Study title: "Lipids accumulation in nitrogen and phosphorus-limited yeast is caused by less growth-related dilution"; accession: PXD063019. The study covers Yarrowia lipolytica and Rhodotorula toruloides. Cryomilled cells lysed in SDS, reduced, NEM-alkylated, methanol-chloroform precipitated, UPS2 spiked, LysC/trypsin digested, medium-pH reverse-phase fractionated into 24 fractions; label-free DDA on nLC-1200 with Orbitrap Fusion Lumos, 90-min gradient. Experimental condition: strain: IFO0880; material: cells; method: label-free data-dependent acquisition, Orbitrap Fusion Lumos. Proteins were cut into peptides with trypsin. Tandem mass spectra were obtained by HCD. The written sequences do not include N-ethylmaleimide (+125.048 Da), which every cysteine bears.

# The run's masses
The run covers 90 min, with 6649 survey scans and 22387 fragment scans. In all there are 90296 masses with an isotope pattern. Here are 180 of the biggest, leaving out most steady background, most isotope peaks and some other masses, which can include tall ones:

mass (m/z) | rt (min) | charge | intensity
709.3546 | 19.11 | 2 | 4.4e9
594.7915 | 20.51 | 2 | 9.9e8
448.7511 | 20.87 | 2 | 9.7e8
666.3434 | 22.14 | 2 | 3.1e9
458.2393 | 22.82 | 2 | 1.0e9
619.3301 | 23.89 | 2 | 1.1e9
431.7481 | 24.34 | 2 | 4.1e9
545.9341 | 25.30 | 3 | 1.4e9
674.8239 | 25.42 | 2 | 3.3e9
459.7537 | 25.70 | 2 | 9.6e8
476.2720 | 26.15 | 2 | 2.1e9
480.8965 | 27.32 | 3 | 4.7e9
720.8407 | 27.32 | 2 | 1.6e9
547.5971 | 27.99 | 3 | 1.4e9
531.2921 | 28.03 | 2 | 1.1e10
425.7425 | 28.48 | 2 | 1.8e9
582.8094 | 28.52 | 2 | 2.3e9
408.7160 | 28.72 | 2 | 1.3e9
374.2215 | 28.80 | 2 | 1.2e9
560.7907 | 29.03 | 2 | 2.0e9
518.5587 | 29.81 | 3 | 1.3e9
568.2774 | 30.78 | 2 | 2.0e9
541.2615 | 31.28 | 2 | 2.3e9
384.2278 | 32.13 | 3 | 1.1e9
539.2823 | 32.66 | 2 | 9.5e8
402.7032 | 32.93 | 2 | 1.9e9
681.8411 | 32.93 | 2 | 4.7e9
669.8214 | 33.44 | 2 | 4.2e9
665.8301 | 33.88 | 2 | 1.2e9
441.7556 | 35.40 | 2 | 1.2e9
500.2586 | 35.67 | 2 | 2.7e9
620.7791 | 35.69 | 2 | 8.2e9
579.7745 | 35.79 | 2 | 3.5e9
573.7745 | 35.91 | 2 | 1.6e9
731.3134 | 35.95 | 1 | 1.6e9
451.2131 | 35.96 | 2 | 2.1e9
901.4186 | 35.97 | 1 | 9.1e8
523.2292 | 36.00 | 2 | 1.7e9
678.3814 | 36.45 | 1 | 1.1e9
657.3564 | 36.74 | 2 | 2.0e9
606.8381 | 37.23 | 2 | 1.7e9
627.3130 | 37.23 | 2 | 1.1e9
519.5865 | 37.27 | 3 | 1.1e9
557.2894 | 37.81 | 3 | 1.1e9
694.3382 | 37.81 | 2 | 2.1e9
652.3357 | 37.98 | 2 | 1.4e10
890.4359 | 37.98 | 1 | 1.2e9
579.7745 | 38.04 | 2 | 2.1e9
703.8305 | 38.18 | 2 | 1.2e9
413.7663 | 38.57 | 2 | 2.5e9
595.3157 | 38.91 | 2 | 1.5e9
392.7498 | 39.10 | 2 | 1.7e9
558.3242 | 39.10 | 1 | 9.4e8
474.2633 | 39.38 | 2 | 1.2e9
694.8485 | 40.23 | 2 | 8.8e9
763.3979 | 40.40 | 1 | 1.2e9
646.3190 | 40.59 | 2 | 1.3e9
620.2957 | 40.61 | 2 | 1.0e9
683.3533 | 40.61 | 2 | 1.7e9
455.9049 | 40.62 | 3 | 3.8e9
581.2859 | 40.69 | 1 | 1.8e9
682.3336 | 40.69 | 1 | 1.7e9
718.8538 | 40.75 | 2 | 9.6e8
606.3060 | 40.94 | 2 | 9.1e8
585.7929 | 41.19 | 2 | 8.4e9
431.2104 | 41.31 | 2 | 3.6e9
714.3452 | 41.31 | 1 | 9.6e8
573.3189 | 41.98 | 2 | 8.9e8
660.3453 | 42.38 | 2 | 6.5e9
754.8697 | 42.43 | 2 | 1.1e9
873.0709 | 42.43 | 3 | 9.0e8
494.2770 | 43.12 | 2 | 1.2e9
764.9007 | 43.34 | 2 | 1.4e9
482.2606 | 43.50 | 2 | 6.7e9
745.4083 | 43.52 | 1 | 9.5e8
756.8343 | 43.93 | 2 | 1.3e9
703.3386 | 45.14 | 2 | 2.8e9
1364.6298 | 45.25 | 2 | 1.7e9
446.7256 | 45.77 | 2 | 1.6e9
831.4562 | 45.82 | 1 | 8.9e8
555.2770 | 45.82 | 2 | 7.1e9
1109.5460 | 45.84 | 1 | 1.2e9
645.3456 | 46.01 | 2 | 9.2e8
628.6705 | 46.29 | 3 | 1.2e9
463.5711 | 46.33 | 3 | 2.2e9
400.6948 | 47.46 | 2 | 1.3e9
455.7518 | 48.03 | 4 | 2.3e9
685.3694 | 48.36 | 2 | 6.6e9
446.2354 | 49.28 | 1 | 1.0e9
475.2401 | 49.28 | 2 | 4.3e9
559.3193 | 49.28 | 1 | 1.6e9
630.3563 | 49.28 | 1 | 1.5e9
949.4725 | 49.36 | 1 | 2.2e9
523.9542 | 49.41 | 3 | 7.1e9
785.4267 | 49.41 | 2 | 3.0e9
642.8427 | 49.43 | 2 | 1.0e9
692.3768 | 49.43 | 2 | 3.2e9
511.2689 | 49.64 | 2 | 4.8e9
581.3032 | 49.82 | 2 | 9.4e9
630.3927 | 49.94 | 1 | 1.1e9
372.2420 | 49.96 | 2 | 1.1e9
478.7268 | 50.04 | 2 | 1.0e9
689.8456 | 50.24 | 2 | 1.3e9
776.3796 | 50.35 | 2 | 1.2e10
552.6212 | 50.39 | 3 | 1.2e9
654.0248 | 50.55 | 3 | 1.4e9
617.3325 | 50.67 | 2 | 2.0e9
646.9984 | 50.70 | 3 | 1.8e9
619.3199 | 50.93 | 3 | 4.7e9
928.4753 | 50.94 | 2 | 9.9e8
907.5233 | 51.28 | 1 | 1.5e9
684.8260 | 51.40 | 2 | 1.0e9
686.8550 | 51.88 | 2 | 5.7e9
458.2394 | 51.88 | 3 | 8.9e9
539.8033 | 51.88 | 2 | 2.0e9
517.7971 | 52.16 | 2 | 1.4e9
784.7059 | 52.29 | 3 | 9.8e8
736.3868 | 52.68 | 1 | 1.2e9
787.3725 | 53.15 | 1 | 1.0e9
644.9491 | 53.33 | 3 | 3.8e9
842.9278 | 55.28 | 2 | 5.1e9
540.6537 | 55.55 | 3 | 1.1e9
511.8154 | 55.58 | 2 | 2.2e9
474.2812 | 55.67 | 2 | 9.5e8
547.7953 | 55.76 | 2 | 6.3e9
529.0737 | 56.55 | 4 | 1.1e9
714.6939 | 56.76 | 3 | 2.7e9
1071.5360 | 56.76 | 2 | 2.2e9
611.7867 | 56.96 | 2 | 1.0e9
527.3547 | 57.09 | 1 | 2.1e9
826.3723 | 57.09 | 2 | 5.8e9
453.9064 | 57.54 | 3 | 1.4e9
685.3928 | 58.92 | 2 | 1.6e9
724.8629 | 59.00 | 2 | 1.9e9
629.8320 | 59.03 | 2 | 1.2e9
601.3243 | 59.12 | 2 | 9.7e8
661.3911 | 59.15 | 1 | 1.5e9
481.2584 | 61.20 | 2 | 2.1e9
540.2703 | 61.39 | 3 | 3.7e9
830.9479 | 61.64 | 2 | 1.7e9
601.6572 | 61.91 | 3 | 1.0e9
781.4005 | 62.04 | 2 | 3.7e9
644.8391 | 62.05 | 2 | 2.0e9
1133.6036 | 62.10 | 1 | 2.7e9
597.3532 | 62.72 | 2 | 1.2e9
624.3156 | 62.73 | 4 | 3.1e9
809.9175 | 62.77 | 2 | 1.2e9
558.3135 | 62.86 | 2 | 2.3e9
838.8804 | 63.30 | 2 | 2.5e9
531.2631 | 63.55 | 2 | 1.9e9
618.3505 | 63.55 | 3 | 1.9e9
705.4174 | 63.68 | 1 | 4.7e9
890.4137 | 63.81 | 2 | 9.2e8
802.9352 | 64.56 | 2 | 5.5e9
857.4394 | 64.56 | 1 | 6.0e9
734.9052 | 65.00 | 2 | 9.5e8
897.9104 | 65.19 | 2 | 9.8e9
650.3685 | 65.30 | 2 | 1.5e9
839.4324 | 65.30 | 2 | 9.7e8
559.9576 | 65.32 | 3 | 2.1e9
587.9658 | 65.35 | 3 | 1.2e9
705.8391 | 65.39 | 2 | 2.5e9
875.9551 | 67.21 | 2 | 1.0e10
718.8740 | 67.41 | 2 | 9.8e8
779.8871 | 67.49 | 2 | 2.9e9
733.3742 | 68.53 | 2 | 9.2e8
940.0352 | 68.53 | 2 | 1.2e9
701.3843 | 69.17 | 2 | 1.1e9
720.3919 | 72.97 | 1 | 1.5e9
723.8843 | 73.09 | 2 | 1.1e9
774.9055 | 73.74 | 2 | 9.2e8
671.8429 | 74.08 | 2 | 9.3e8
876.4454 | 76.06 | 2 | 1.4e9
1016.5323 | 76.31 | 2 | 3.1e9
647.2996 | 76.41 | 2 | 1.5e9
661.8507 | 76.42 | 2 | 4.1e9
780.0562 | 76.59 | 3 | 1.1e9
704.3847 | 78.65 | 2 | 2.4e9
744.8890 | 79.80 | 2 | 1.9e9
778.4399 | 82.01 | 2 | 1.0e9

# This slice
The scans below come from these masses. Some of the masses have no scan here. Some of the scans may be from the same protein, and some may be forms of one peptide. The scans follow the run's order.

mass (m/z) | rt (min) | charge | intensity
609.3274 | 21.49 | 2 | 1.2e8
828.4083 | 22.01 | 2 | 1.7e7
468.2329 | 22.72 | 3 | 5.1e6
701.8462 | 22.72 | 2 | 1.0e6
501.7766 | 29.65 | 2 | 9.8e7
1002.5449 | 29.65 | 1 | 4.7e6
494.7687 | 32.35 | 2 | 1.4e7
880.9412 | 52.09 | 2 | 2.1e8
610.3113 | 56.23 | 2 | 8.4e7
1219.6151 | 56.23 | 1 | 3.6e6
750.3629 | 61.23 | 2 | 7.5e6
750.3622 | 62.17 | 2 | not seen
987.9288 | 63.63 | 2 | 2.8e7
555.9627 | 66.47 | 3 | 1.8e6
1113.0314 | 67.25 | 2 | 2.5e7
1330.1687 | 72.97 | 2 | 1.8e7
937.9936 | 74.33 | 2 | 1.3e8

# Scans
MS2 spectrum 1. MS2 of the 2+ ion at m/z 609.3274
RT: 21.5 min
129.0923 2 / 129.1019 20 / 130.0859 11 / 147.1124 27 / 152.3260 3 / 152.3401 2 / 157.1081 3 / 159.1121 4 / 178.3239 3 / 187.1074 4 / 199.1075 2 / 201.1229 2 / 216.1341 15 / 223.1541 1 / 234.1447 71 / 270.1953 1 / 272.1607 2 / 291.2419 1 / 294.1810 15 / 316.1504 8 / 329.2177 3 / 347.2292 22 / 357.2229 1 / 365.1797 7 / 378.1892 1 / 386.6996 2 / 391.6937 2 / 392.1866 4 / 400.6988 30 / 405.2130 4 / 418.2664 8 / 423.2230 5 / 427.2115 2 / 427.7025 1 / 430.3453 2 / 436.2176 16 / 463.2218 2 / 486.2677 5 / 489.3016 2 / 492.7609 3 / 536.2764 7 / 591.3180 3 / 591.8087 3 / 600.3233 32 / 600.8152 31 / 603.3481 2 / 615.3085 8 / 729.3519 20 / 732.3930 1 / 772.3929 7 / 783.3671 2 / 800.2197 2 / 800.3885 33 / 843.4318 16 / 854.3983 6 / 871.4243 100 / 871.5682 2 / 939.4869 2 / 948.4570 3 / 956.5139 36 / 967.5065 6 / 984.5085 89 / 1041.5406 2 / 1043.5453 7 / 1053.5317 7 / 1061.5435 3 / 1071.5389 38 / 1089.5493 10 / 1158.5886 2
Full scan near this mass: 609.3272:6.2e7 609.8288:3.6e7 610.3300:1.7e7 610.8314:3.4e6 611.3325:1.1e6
Assignment: RLSEENAALSK
Probability correct: 99%
Marked peaks:
871.4243  b8
984.5085  b9
234.1447  y2
1071.5389  b10
956.5139  a9
800.3885  b7
600.3233  p-H2O++
600.8152  p-NH3++
400.6988  b7++
147.1124  y1
347.2292  y3
729.3519  b6
129.1019  y1-H2O
843.4318  y8-H2O
436.2176  b8++
216.1341  y2-H2O
130.0859  y1-NH3
615.3085  b5
418.2664  y4
1043.5453  y10-H2O
772.3929  a7
365.1797  b6++
536.2764  b10++
1053.5317  b10-H2O
854.3983  b8-NH3
486.2677  b4
392.1866  b7-NH3++
1061.5435  y10
948.4570  y9
329.2177  y3-H2O
492.7609  b9++
603.3481  y6
201.1229  LS internal
427.2115  b8-H2O++
272.1607  ALS internal
489.3016  y5
783.3671  b7-NH3
391.6937  b7-H2O++
270.1953  b2
732.3930  y7
357.2229  b3
427.7025  b8-NH3++

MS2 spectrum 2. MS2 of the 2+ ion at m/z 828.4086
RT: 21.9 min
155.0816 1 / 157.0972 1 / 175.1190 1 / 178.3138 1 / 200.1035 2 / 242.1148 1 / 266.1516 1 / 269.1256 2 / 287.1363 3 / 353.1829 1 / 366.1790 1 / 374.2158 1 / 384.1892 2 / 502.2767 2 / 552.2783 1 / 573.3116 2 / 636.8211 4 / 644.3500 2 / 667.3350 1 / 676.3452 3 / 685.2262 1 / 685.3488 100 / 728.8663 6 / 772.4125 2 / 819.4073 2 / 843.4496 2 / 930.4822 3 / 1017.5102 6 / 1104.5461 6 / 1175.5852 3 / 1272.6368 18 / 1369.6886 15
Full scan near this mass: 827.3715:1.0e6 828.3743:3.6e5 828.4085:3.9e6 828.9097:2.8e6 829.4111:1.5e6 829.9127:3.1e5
Assignment: GAASPPASSSAQAAGAGAAR
Probability correct: 99%
Marked peaks:
685.3488  y16++
1272.6368  y15
1369.6886  y16
1017.5102  y12
1104.5461  y13
728.8663  y17++
636.8211  y15++
930.4822  y11
287.1363  b4
1175.5852  y14
676.3452  y16-H2O++
644.3500  y8
843.4496  y10
200.1035  b3
772.4125  y9
573.3116  y7
269.1256  b4-H2O
502.2767  y6
384.1892  b5
819.4073  p-H2O++
552.2783  b7
374.2158  y4
175.1190  y1
366.1790  b5-H2O
353.1829  ASPP internal
266.1516  PPA internal

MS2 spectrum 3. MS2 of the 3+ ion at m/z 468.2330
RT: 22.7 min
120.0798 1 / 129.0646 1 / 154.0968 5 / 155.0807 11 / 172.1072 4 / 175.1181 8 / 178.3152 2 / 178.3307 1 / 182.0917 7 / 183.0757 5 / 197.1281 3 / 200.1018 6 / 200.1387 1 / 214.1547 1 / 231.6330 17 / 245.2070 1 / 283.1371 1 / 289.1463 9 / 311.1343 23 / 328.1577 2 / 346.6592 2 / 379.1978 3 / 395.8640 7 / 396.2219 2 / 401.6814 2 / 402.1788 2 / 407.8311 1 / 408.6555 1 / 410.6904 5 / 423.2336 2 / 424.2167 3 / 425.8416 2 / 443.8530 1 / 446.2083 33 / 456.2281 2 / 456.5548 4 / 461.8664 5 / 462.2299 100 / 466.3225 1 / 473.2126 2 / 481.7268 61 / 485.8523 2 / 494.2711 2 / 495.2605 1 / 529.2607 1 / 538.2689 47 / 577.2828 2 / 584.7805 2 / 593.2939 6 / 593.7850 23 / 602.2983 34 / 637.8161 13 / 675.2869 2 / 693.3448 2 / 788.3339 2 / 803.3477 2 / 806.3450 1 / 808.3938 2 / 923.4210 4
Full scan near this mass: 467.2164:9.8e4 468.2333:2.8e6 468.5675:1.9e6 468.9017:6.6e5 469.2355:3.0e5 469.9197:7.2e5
Assignment: QAQLAAQDDMRR
Probability correct: 99%
Marked peaks:
462.2299  p-H2O+++
481.7268  y8++
538.2689  y9++
602.2983  y10++
446.2083  y7++
311.1343  b3-NH3
593.7850  y10-NH3++
231.6330  y3++
637.8161  y11++
289.1463  y4++
175.1181  y1
182.0917  b2-H2O
593.2939  y10-H2O++
200.1018  b2
410.6904  y6++
183.0757  b2-NH3
923.4210  b9-H2O
172.1072  a2
424.2167  b4-NH3
675.2869  y5-NH3
346.6592  y5++
423.2336  b4-H2O
402.1788  y6-NH3++
803.3477  y6-NH3
577.2828  y4
494.2711  b5-H2O
473.2126  y8-NH3++
401.6814  y6-H2O++
328.1577  b3
808.3938  b8-H2O
529.2607  y9-H2O++
495.2605  b5-NH3

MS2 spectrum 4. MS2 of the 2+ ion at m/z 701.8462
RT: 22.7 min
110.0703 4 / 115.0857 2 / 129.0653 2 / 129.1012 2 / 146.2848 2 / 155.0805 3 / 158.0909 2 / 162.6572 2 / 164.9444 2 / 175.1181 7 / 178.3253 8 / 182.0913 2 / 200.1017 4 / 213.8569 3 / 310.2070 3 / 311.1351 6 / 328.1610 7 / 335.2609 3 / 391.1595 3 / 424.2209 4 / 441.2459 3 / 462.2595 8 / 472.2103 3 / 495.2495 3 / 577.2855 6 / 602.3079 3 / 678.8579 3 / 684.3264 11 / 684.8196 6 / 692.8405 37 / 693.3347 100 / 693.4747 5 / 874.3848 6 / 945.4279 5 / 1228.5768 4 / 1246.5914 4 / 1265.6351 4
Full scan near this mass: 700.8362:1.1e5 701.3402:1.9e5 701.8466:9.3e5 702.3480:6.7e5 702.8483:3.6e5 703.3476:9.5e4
The same neutral mass as scan 3, in a different charge state and at about the same time. Recurring here: that scan's b2, b3, y1, y4 and y10++.
Assignment: QAQLAAQDDMRR
Probability correct: 99%
Marked peaks:
693.3347  p-NH3++
692.8405  p-H2O++
462.2595  y3
175.1181  y1
328.1610  b3
577.2855  y4
311.1351  b3-NH3
874.3848  y7-NH3
945.4279  y8-NH3
424.2209  b4-NH3
1228.5768  b11
200.1017  b2
602.3079  y10++
441.2459  b4
495.2495  b5-NH3
182.0913  b2-H2O
158.0909  y1-NH3

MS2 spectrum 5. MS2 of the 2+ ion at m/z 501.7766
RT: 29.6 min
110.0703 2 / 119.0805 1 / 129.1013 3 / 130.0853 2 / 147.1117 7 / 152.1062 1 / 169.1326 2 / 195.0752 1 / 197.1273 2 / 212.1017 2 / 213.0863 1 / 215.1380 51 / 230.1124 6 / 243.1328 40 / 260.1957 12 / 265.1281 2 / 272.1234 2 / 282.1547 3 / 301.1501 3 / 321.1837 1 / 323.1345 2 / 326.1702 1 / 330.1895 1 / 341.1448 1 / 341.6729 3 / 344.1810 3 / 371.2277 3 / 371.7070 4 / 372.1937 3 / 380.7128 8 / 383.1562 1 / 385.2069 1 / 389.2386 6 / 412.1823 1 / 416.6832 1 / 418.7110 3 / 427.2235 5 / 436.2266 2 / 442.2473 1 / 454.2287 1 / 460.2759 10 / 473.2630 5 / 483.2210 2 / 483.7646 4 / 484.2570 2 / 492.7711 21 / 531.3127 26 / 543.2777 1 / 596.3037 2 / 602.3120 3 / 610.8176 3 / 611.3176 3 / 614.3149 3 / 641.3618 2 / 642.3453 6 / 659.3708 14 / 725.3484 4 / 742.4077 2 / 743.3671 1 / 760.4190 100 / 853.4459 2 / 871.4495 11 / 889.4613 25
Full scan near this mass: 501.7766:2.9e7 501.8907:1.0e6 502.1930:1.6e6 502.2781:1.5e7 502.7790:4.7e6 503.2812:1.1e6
Assignment: LETQAAELK
Probability correct: 99%
Marked peaks:
760.4190  y7
215.1380  a2
243.1328  b2
531.3127  y5
889.4613  y8
492.7711  p-H2O++
659.3708  y6
260.1957  y2
871.4495  y8-H2O
460.2759  y4
380.7128  y7++
147.1117  y1
642.3453  y6-NH3
230.1124  TQ internal
389.2386  y3
371.7070  y7-H2O++
725.3484  b7-H2O
344.1810  b3
129.1013  y1-H2O
614.3149  b6
371.2277  y3-H2O
301.1501  TQA internal
272.1234  AAE internal
130.0853  y1-NH3
596.3037  b6-H2O
742.4077  y7-H2O
212.1017  TQ-H2O internal
436.2266  y8-H2O++
641.3618  y6-H2O
326.1702  b3-H2O
385.2069  AAEL internal
321.1837  y6-H2O++
454.2287  b4-H2O
330.1895  y6++
543.2777  b5

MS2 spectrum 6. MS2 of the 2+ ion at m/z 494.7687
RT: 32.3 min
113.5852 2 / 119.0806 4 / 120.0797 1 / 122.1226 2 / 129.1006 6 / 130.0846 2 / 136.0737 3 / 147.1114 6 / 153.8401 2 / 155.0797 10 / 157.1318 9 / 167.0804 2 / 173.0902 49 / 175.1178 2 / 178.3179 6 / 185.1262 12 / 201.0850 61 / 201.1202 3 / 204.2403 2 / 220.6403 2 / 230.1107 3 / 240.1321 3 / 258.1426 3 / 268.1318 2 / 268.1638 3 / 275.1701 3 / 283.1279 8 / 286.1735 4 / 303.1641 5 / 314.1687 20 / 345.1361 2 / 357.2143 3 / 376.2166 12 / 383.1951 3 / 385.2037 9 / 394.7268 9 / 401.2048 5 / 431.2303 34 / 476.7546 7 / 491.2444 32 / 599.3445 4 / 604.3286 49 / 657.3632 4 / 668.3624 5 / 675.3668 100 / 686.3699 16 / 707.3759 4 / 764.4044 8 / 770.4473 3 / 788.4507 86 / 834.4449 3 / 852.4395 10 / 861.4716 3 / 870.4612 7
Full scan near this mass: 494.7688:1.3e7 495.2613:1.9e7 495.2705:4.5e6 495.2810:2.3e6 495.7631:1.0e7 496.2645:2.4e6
Assignment: AEIAIDTQK
Probability correct: 99%
Marked peaks:
675.3668  y6
788.4507  y7
201.0850  b2
604.3286  y5
173.0902  a2
491.2444  y4
314.1687  b3
376.2166  y3
185.1262  IA internal
157.1318  IA-CO internal
394.7268  y7++
385.2037  b4
129.1006  y1-H2O
147.1114  y1
286.1735  a3
657.3632  y6-H2O
275.1701  y2
770.4473  y7-H2O
258.1426  y2-NH3
230.1107  TQ internal
345.1361  DTQ internal
130.0846  y1-NH3

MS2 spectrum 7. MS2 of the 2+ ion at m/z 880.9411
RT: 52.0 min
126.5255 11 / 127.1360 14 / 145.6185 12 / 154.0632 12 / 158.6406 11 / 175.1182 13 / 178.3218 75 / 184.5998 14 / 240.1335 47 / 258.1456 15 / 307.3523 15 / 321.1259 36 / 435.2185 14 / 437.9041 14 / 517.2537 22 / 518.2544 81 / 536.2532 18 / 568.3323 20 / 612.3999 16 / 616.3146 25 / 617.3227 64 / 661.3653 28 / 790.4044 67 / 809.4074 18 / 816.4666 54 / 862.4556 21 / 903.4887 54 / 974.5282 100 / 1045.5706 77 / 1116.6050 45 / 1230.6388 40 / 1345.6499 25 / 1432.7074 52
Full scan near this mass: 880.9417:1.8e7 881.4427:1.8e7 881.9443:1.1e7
Assignment: ASVASDNAAAIESAVQTR
Probability correct: 99%
Marked peaks:
974.5282  y9
1045.5706  y10
790.4044  y7
903.4887  y8
1432.7074  y14
240.1335  b3-H2O
1116.6050  y11
1230.6388  y12
661.3653  y6
258.1456  b3
175.1182  y1

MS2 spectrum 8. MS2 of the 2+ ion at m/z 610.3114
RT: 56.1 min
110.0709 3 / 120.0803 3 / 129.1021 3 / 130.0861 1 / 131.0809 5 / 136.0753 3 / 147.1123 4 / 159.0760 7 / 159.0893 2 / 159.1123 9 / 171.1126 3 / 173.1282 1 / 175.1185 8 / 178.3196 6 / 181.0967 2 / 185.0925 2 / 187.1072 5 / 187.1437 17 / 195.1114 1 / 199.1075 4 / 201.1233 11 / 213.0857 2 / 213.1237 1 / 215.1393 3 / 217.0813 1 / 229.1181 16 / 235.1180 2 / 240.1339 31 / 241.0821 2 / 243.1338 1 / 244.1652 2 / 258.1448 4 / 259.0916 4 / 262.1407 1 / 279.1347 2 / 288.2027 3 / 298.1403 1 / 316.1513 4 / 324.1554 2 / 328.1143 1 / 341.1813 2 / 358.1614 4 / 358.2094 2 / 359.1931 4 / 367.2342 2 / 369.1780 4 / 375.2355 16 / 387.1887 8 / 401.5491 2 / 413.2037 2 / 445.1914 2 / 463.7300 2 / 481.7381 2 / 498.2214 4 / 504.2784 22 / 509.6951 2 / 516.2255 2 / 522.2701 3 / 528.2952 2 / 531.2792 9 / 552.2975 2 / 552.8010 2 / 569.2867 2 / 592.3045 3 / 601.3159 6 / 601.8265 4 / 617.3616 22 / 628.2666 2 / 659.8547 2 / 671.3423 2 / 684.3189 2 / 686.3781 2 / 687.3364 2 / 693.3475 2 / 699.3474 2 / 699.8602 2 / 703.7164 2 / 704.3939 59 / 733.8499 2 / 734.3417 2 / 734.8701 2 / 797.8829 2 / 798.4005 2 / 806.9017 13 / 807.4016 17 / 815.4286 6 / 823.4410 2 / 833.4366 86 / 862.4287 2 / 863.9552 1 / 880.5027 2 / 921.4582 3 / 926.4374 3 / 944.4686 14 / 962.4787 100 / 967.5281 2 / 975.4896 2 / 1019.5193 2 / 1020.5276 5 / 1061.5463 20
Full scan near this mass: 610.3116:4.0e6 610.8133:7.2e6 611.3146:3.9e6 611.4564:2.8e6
Assignment: ASVEESLESLR
Probability correct: 99%
Marked peaks:
962.4787  y8
833.4366  y7
704.3939  y6
240.1339  b3-H2O
504.2784  y4
617.3616  y5
1061.5463  y9
375.2355  y3
229.1181  VE internal
944.4686  y8-H2O
201.1233  SL internal
531.2792  y9++
159.1123  SV-CO internal
387.1887  b4
175.1185  y1
159.0760  b2
815.4286  y7-H2O
187.1072  SV internal
131.0809  a2
316.1513  SVE internal
359.1931  a4
358.1614  VEE internal
258.1448  b3
259.0916  EE internal
369.1780  b4-H2O
498.2214  b5-H2O
215.1393  LE-CO internal
288.2027  y2
522.2701  y9-H2O++
481.7381  y8++
445.1914  SVEE internal
686.3781  y6-H2O
241.0821  EE-H2O internal
516.2255  b5
358.2094  y3-NH3
173.1282  SL-CO internal
298.1403  SVE-H2O internal
217.0813  ES internal
243.1338  LE internal

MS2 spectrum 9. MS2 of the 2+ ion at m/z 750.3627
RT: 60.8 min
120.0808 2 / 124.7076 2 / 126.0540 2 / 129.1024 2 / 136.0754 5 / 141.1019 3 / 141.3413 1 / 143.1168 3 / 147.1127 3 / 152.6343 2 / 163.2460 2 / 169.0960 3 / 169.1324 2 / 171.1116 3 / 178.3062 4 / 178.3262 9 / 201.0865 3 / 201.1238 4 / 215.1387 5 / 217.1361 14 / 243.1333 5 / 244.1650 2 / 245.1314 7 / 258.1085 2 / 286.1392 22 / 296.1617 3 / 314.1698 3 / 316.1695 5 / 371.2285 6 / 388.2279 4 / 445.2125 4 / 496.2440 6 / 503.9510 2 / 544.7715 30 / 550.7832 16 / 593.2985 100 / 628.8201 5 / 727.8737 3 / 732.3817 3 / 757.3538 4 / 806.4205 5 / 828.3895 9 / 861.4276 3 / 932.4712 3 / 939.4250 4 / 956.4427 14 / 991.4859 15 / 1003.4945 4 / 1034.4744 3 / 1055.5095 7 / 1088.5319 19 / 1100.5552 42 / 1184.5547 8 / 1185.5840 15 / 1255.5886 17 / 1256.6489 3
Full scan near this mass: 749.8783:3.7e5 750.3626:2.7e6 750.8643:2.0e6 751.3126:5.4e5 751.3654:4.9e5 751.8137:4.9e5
Assignment: MLAEVQANFDAYK
Probability correct: 99%
Marked peaks:
1255.5886  y11
956.4427  y8
217.1361  a2
828.3895  y7
1184.5547  y10
245.1314  b2
1055.5095  y9
496.2440  y4
316.1695  b3
136.0754  Imm-Y
445.2125  b4
757.3538  y6
939.4250  y8-NH3
147.1127  y1
129.1024  y1-H2O
120.0808  Imm-F
Likely interfering peptide: ELAPPPDYLDAAAR, charge 2, m/z 749.88; its peaks: b2 243.1333, b3 314.1698, y4 388.2279, y9 991.4859, y10 1088.5319, y11 1185.5840

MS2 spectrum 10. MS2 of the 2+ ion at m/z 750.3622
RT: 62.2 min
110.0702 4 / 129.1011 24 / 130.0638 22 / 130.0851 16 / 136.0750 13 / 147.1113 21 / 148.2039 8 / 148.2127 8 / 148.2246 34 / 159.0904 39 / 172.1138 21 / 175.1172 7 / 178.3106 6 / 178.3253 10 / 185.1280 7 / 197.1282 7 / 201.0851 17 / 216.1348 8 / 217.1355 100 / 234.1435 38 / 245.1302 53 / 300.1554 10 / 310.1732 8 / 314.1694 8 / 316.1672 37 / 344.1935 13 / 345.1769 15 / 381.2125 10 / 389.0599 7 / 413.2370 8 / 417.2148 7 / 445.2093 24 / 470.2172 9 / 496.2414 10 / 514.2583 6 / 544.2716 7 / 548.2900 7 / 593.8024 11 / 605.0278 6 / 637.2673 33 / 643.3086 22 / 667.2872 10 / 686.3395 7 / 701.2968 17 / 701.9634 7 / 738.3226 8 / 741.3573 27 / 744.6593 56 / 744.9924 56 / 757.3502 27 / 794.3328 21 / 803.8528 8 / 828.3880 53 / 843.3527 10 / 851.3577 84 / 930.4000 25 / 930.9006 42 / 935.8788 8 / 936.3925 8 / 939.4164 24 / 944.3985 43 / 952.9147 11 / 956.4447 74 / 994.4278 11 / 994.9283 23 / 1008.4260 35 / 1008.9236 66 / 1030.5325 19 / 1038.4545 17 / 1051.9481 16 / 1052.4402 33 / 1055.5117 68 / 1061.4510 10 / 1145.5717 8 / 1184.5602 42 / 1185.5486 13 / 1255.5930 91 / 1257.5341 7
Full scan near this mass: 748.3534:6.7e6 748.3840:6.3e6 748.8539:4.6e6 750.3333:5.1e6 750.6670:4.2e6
The same precursor as scan 9. The peaks in common include that scan's y1, y4, y6, y7, y8, y9, y10 and y11.
Assignment: MLAEVQANFDAYK
Probability correct: 99%
Marked peaks:
217.1355  a2
1255.5930  y11
956.4447  y8
1055.5117  y9
828.3880  y7
245.1302  b2
1184.5602  y10
316.1672  b3
741.3573  p-H2O++
757.3502  y6
129.1011  y1-H2O
939.4164  y8-NH3
445.2093  b4
643.3086  y5
147.1113  y1
201.0851  AE internal
130.0851  y1-NH3
136.0750  Imm-Y
300.1554  AEV internal
496.2414  y4
381.2125  y3
470.2172  y8-NH3++
310.1732  y2
314.1694  LAE internal
413.2370  LAEV internal
417.2148  a4
185.1280  LA internal
544.2716  b5

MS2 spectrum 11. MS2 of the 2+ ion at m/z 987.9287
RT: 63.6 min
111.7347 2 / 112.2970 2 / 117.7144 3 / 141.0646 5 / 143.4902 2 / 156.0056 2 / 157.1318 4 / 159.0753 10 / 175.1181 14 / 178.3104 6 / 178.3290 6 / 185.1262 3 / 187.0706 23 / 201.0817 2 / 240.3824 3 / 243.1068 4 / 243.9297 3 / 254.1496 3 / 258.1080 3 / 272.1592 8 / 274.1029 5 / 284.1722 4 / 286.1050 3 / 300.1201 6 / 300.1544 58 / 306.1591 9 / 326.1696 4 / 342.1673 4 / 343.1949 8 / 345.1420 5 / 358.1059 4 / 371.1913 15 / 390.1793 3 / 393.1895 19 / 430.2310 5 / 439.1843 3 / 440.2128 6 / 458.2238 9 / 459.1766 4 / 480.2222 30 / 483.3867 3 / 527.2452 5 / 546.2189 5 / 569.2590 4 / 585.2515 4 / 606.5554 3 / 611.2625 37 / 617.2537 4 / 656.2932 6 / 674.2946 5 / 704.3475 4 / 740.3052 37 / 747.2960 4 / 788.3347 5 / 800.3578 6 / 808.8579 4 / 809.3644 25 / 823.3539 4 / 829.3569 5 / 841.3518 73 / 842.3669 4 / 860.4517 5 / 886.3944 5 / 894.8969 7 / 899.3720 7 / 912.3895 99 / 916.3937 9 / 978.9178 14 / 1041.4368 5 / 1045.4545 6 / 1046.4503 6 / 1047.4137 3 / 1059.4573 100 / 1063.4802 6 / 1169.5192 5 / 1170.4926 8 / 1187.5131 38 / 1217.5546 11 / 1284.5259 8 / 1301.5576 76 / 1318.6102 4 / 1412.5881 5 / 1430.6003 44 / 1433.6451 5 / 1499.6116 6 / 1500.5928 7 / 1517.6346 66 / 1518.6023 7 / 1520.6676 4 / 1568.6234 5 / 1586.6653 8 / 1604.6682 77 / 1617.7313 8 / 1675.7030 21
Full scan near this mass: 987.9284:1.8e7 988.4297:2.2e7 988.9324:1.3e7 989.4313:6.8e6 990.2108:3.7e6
Assignment: GELASSENQFATEMSSMR
Probability correct: 99%
Marked peaks:
1059.4573  y9
912.3895  y8
1604.6682  y14
1301.5576  y11
841.3518  y7
1517.6346  y13
300.1544  b3
1430.6003  y12
1187.5131  y10
611.2625  y5
740.3052  y6
480.2222  y4
187.0706  b2
1675.7030  y15
393.1895  y3
371.1913  b4
978.9178  p-H2O++
175.1181  y1
159.0753  a2
458.2238  b5
306.1591  y2
916.3937  b9
272.1592  a3
1586.6653  y14-H2O
1284.5259  y11-NH3
343.1949  a4
1170.4926  y10-NH3
1500.5928  y13-NH3
894.8969  y16++
899.3720  b9-NH3
1499.6116  y13-H2O
1046.4503  b10-H2O M+1
440.2128  b5-H2O
656.2932  b7-H2O
1045.4545  b10-H2O
430.2310  a5
674.2946  b7
1041.4368  y9-H2O
788.3347  b8
829.3569  y15-H2O++
527.2452  b6-H2O
1412.5881  y12-H2O
157.1318  LA-CO internal
243.1068  NQ internal
585.2515  y10-H2O++
185.1262  LA internal
390.1793  NQF internal

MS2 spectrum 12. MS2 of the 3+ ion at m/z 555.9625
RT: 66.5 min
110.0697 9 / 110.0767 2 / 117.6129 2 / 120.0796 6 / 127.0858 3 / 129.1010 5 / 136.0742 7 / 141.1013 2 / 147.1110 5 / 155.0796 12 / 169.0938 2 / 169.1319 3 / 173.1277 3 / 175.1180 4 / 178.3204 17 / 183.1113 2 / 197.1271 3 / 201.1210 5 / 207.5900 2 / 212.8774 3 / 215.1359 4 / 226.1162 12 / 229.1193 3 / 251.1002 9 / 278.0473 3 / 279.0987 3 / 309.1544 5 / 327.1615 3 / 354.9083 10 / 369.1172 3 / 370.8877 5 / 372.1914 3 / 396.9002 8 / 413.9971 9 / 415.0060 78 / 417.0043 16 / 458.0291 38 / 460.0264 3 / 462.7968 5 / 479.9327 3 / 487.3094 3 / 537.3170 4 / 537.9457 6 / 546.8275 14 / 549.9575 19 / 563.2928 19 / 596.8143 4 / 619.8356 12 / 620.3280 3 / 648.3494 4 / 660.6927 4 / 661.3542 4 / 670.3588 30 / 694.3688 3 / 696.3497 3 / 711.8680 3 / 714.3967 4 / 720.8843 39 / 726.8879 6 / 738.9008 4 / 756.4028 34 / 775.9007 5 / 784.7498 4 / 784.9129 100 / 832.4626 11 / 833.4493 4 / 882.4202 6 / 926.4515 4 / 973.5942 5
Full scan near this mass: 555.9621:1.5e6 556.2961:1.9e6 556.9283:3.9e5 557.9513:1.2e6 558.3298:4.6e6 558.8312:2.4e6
Assignment: PGATTITSSMLGAFRR
Probability correct: 90%
Marked peaks:
784.9129  y15++
720.8843  y13++
756.4028  y14++
670.3588  y12++
563.2928  y10++
549.9575  p-H2O+++
226.1162  b3
155.0796  b2
619.8356  y11++
120.0796  Imm-F
309.1544  b4-H2O
775.9007  y15-H2O++
833.4493  y7-NH3
215.1359  TI internal
175.1180  y1
661.3542  y12-H2O++
711.8680  y13-H2O++
197.1271  TI-H2O internal
127.0858  a2
327.1615  b4

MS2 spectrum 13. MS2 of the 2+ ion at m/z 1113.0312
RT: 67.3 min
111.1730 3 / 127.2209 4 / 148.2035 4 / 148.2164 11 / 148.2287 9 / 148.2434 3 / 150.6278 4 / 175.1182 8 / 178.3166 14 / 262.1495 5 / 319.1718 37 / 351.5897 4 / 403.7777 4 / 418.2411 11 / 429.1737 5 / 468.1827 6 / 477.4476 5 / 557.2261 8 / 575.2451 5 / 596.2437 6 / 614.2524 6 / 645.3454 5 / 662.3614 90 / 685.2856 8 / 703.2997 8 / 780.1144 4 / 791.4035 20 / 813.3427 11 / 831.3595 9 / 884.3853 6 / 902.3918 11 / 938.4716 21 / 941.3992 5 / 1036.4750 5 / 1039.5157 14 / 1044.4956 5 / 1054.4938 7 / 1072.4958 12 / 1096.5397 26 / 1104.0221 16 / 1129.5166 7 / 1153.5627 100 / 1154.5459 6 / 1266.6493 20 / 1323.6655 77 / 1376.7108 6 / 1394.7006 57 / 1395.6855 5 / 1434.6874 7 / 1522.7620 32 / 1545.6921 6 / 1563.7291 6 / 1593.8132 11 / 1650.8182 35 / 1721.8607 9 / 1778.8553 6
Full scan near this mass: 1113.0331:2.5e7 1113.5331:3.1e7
Assignment: ASGGSSGAGAQAGLGGTFEPFVGSR
Probability correct: 99%
Marked peaks:
1153.5627  y11
662.3614  y6
1323.6655  y13
1394.7006  y14
319.1718  y3
1650.8182  y17
1522.7620  y15
1096.5397  y10
938.4716  y8
1266.6493  y12
791.4035  y7
1104.0221  p-H2O++
1039.5157  y9
1072.4958  b14
902.3918  b12
1593.8132  y16
813.3427  b11-H2O
418.2411  y4
831.3595  b11
1721.8607  y18
703.2997  b10
557.2261  b8-H2O
685.2856  b10-H2O
175.1182  y1
1054.4938  b14-H2O
1129.5166  b15
1778.8553  y19
614.2524  b9-H2O
1545.6921  b19-H2O
884.3853  b12-H2O
1376.7108  y14-H2O
575.2451  b8
262.1495  y2
429.1737  b6-H2O
941.3992  b13-H2O

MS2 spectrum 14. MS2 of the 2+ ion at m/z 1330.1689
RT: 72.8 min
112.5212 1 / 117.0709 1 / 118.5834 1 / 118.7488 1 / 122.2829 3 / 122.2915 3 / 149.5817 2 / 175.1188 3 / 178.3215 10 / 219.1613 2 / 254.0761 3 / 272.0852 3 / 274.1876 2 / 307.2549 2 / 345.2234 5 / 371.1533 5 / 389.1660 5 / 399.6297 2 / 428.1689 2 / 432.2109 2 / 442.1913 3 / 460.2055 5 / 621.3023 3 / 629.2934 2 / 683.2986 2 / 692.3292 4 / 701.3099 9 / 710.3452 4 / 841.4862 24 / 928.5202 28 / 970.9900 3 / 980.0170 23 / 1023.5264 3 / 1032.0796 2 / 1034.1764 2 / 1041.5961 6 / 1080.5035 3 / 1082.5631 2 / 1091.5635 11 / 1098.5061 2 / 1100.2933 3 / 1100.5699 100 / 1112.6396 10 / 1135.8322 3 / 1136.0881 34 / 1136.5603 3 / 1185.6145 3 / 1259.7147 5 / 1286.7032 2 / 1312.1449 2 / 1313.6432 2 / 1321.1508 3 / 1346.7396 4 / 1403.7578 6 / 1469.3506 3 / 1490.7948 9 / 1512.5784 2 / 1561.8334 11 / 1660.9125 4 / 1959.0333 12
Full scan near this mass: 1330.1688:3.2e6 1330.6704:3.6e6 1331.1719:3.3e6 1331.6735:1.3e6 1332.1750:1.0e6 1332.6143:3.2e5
Assignment: DSSVAPGSPGGSVASGSFALSPSAQLAVR
Probability correct: 99%
Marked peaks:
1100.5699  y24++
1136.0881  y25++
928.5202  y9
841.4862  y8
980.0170  y21++
1959.0333  y21
1091.5635  y24-H2O++
1561.8334  y16
1112.6396  y11
1490.7948  y15
701.3099  b8
1403.7578  y14
1041.5961  y10
1259.7147  y12
371.1533  b4-H2O
389.1660  b4
460.2055  b5
345.2234  y3
1660.9125  y17
1346.7396  y13
272.0852  b3-H2O
1321.1508  p-H2O++
1023.5264  y22++
442.1913  b5-H2O
1185.6145  y26++
175.1188  y1
1080.5035  b13-H2O
1098.5061  b13
683.2986  b8-H2O
432.2109  a5
274.1876  y2

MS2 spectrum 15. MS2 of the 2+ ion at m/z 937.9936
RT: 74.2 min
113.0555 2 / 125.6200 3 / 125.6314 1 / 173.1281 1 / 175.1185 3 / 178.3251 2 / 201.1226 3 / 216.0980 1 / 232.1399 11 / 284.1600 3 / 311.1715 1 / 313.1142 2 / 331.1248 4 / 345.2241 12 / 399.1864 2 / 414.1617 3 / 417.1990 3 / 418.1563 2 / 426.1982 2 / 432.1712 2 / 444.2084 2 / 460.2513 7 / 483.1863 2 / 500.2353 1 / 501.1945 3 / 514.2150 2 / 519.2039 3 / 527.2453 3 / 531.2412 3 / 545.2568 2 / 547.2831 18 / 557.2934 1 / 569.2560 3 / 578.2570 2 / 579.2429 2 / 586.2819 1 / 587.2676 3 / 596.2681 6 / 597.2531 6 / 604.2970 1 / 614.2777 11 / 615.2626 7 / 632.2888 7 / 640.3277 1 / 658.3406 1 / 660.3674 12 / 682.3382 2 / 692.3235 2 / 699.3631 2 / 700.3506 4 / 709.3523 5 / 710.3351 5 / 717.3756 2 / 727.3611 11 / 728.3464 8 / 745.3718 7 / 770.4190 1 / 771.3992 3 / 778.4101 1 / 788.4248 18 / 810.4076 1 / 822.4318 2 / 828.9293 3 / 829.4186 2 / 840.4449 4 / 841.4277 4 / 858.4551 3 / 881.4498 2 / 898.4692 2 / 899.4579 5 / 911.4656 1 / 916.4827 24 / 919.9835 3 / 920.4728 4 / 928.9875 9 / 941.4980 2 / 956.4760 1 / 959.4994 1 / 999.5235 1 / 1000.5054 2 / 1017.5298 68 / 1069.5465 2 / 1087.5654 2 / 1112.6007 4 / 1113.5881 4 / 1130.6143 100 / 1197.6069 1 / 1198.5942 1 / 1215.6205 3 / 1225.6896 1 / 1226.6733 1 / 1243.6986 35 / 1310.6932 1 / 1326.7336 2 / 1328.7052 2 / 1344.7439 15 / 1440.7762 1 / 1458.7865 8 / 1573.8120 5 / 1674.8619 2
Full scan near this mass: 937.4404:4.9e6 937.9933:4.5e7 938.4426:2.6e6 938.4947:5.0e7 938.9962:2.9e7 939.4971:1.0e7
Assignment: LSTDNTILTQQLSDLGR
Probability correct: 99%
Marked peaks:
1130.6143  y10
1017.5298  y9
1243.6986  y11
916.4827  y8
788.4248  y7
547.2831  y5
1344.7439  y12
660.3674  y6
345.2241  y3
727.3611  b7-H2O
614.2777  b6-H2O
232.1399  y2
928.9875  p-H2O++
1458.7865  y13
728.3464  b7-NH3
460.2513  y4
615.2626  b6-NH3
632.2888  b6
745.3718  b7
899.4579  y8-NH3
1573.8120  y14
1112.6007  y10-H2O
1113.5881  y10-NH3
841.4277  b8-NH3
840.4449  b8-H2O
331.1248  TDN internal
858.4551  b8
201.1226  b2
828.9293  y15-H2O++
531.2412  b5
284.1600  b3-H2O
417.1990  b4
1215.6205  b11
175.1185  y1
771.3992  y7-NH3
432.1712  TDNT internal
717.3756  a7
1000.5054  y9-NH3
898.4692  y8-H2O
1069.5465  b10-H2O
418.1563  STDN internal
313.1142  TDN-H2O internal
399.1864  b4-H2O
941.4980  b9-H2O
514.2150  b5-NH3
1328.7052  b12
1087.5654  b10
1326.7336  y12-H2O
829.4186  y15-NH3++
444.2084  DNTI internal
1674.8619  y15
881.4498  y16++
173.1281  a2
770.4190  y7-H2O
604.2970  a6
557.2934  y10-NH3++
1226.6733  y11-NH3
1225.6896  y11-H2O
216.0980  NT internal
959.4994  b9
778.4101  y14-H2O++
1440.7762  y13-H2O
1197.6069  b11-H2O
1310.6932  b12-H2O
999.5235  y9-H2O
1198.5942  b11-NH3

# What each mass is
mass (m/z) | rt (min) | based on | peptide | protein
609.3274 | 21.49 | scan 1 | RLSEENAALSK | BY PROTMAP: gi|472585579|gb|EMS23130.1| nucleoprotein TPR [Rhodosporidium toruloides NP11] gi|647400737|emb|CDR46462.1| RHTO0S12e04720g1_1 [Rhodosporidium toruloides] (A0A0K3CLX6)
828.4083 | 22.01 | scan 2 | GAASPPASSSAQAAGAGAAR | BY PROTMAP: gi|472585579|gb|EMS23130.1| nucleoprotein TPR [Rhodosporidium toruloides NP11] gi|647400737|emb|CDR46462.1| RHTO0S12e04720g1_1 [Rhodosporidium toruloides] (A0A0K3CLX6)
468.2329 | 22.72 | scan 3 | QAQLAAQDDMRR | BY PROTMAP: gi|472585579|gb|EMS23130.1| nucleoprotein TPR [Rhodosporidium toruloides NP11] gi|647400737|emb|CDR46462.1| RHTO0S12e04720g1_1 [Rhodosporidium toruloides] (A0A0K3CLX6)
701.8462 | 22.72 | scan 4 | QAQLAAQDDMRR | BY PROTMAP: gi|472585579|gb|EMS23130.1| nucleoprotein TPR [Rhodosporidium toruloides NP11] gi|647400737|emb|CDR46462.1| RHTO0S12e04720g1_1 [Rhodosporidium toruloides] (A0A0K3CLX6)
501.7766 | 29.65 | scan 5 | LETQAAELK | BY PROTMAP: gi|472585579|gb|EMS23130.1| nucleoprotein TPR [Rhodosporidium toruloides NP11] gi|647400737|emb|CDR46462.1| RHTO0S12e04720g1_1 [Rhodosporidium toruloides] (A0A0K3CLX6)
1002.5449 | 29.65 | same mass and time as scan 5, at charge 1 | LETQAAELK | BY PROTMAP: gi|472585579|gb|EMS23130.1| nucleoprotein TPR [Rhodosporidium toruloides NP11] gi|647400737|emb|CDR46462.1| RHTO0S12e04720g1_1 [Rhodosporidium toruloides] (A0A0K3CLX6)
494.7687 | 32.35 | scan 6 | AEIAIDTQK | BY PROTMAP: gi|472585579|gb|EMS23130.1| nucleoprotein TPR [Rhodosporidium toruloides NP11] gi|647400737|emb|CDR46462.1| RHTO0S12e04720g1_1 [Rhodosporidium toruloides] (A0A0K3CLX6)
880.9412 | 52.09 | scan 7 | ASVASDNAAAIESAVQTR | BY PROTMAP: gi|472585579|gb|EMS23130.1| nucleoprotein TPR [Rhodosporidium toruloides NP11] gi|647400737|emb|CDR46462.1| RHTO0S12e04720g1_1 [Rhodosporidium toruloides] (A0A0K3CLX6)
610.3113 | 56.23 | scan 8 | ASVEESLESLR | BY PROTMAP: gi|472585579|gb|EMS23130.1| nucleoprotein TPR [Rhodosporidium toruloides NP11] gi|647400737|emb|CDR46462.1| RHTO0S12e04720g1_1 [Rhodosporidium toruloides] (A0A0K3CLX6)
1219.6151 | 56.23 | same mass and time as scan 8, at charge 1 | ASVEESLESLR | BY PROTMAP: gi|472585579|gb|EMS23130.1| nucleoprotein TPR [Rhodosporidium toruloides NP11] gi|647400737|emb|CDR46462.1| RHTO0S12e04720g1_1 [Rhodosporidium toruloides] (A0A0K3CLX6)
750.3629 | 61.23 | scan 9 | MLAEVQANFDAYK | BY PROTMAP: gi|472585579|gb|EMS23130.1| nucleoprotein TPR [Rhodosporidium toruloides NP11] gi|647400737|emb|CDR46462.1| RHTO0S12e04720g1_1 [Rhodosporidium toruloides] (A0A0K3CLX6)
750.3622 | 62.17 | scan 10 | MLAEVQANFDAYK | BY PROTMAP: gi|472585579|gb|EMS23130.1| nucleoprotein TPR [Rhodosporidium toruloides NP11] gi|647400737|emb|CDR46462.1| RHTO0S12e04720g1_1 [Rhodosporidium toruloides] (A0A0K3CLX6)
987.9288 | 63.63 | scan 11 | GELASSENQFATEMSSMR | BY PROTMAP: gi|472585579|gb|EMS23130.1| nucleoprotein TPR [Rhodosporidium toruloides NP11] gi|647400737|emb|CDR46462.1| RHTO0S12e04720g1_1 [Rhodosporidium toruloides] (A0A0K3CLX6)
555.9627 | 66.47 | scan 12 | PGATTITSSMLGAFRR | GTP cyclohydrolase 1 (A0A061AUS6)
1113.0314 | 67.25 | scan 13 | ASGGSSGAGAQAGLGGTFEPFVGSR | a variant or close relative of GTP cyclohydrolase 1 (A0A061AUS6)
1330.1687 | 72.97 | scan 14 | DSSVAPGSPGGSVASGSFALSPSAQLAVR | BY PROTMAP: gi|472585579|gb|EMS23130.1| nucleoprotein TPR [Rhodosporidium toruloides NP11] gi|647400737|emb|CDR46462.1| RHTO0S12e04720g1_1 [Rhodosporidium toruloides] (A0A0K3CLX6)
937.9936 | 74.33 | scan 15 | LSTDNTILTQQLSDLGR | BY PROTMAP: gi|472585579|gb|EMS23130.1| nucleoprotein TPR [Rhodosporidium toruloides NP11] gi|647400737|emb|CDR46462.1| RHTO0S12e04720g1_1 [Rhodosporidium toruloides] (A0A0K3CLX6)

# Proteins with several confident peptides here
- Scans 1, 2, 3, 4, 5, 6, 7, 8, 9, 10, 11, 14 and 15: 11 peptides of BY PROTMAP: gi|472585579|gb|EMS23130.1| nucleoprotein TPR [Rhodosporidium toruloides NP11] gi|647400737|emb|CDR46462.1| RHTO0S12e04720g1_1 [Rhodosporidium toruloides] (FGENESH: predicted gene_14.70, A0A0K3CLX6). These scans cover residues 119-129, 246-263, 340-368, 463-479, 641-662, 767-777, 814-822, 1034-1045, 1535-1552 and 1880-1899 of its 1950 residues.
- Scans 12 and 13: 2 peptides of GTP cyclohydrolase 1 (RHTO0S_05e09054g, A0A061AUS6) or of its close relatives.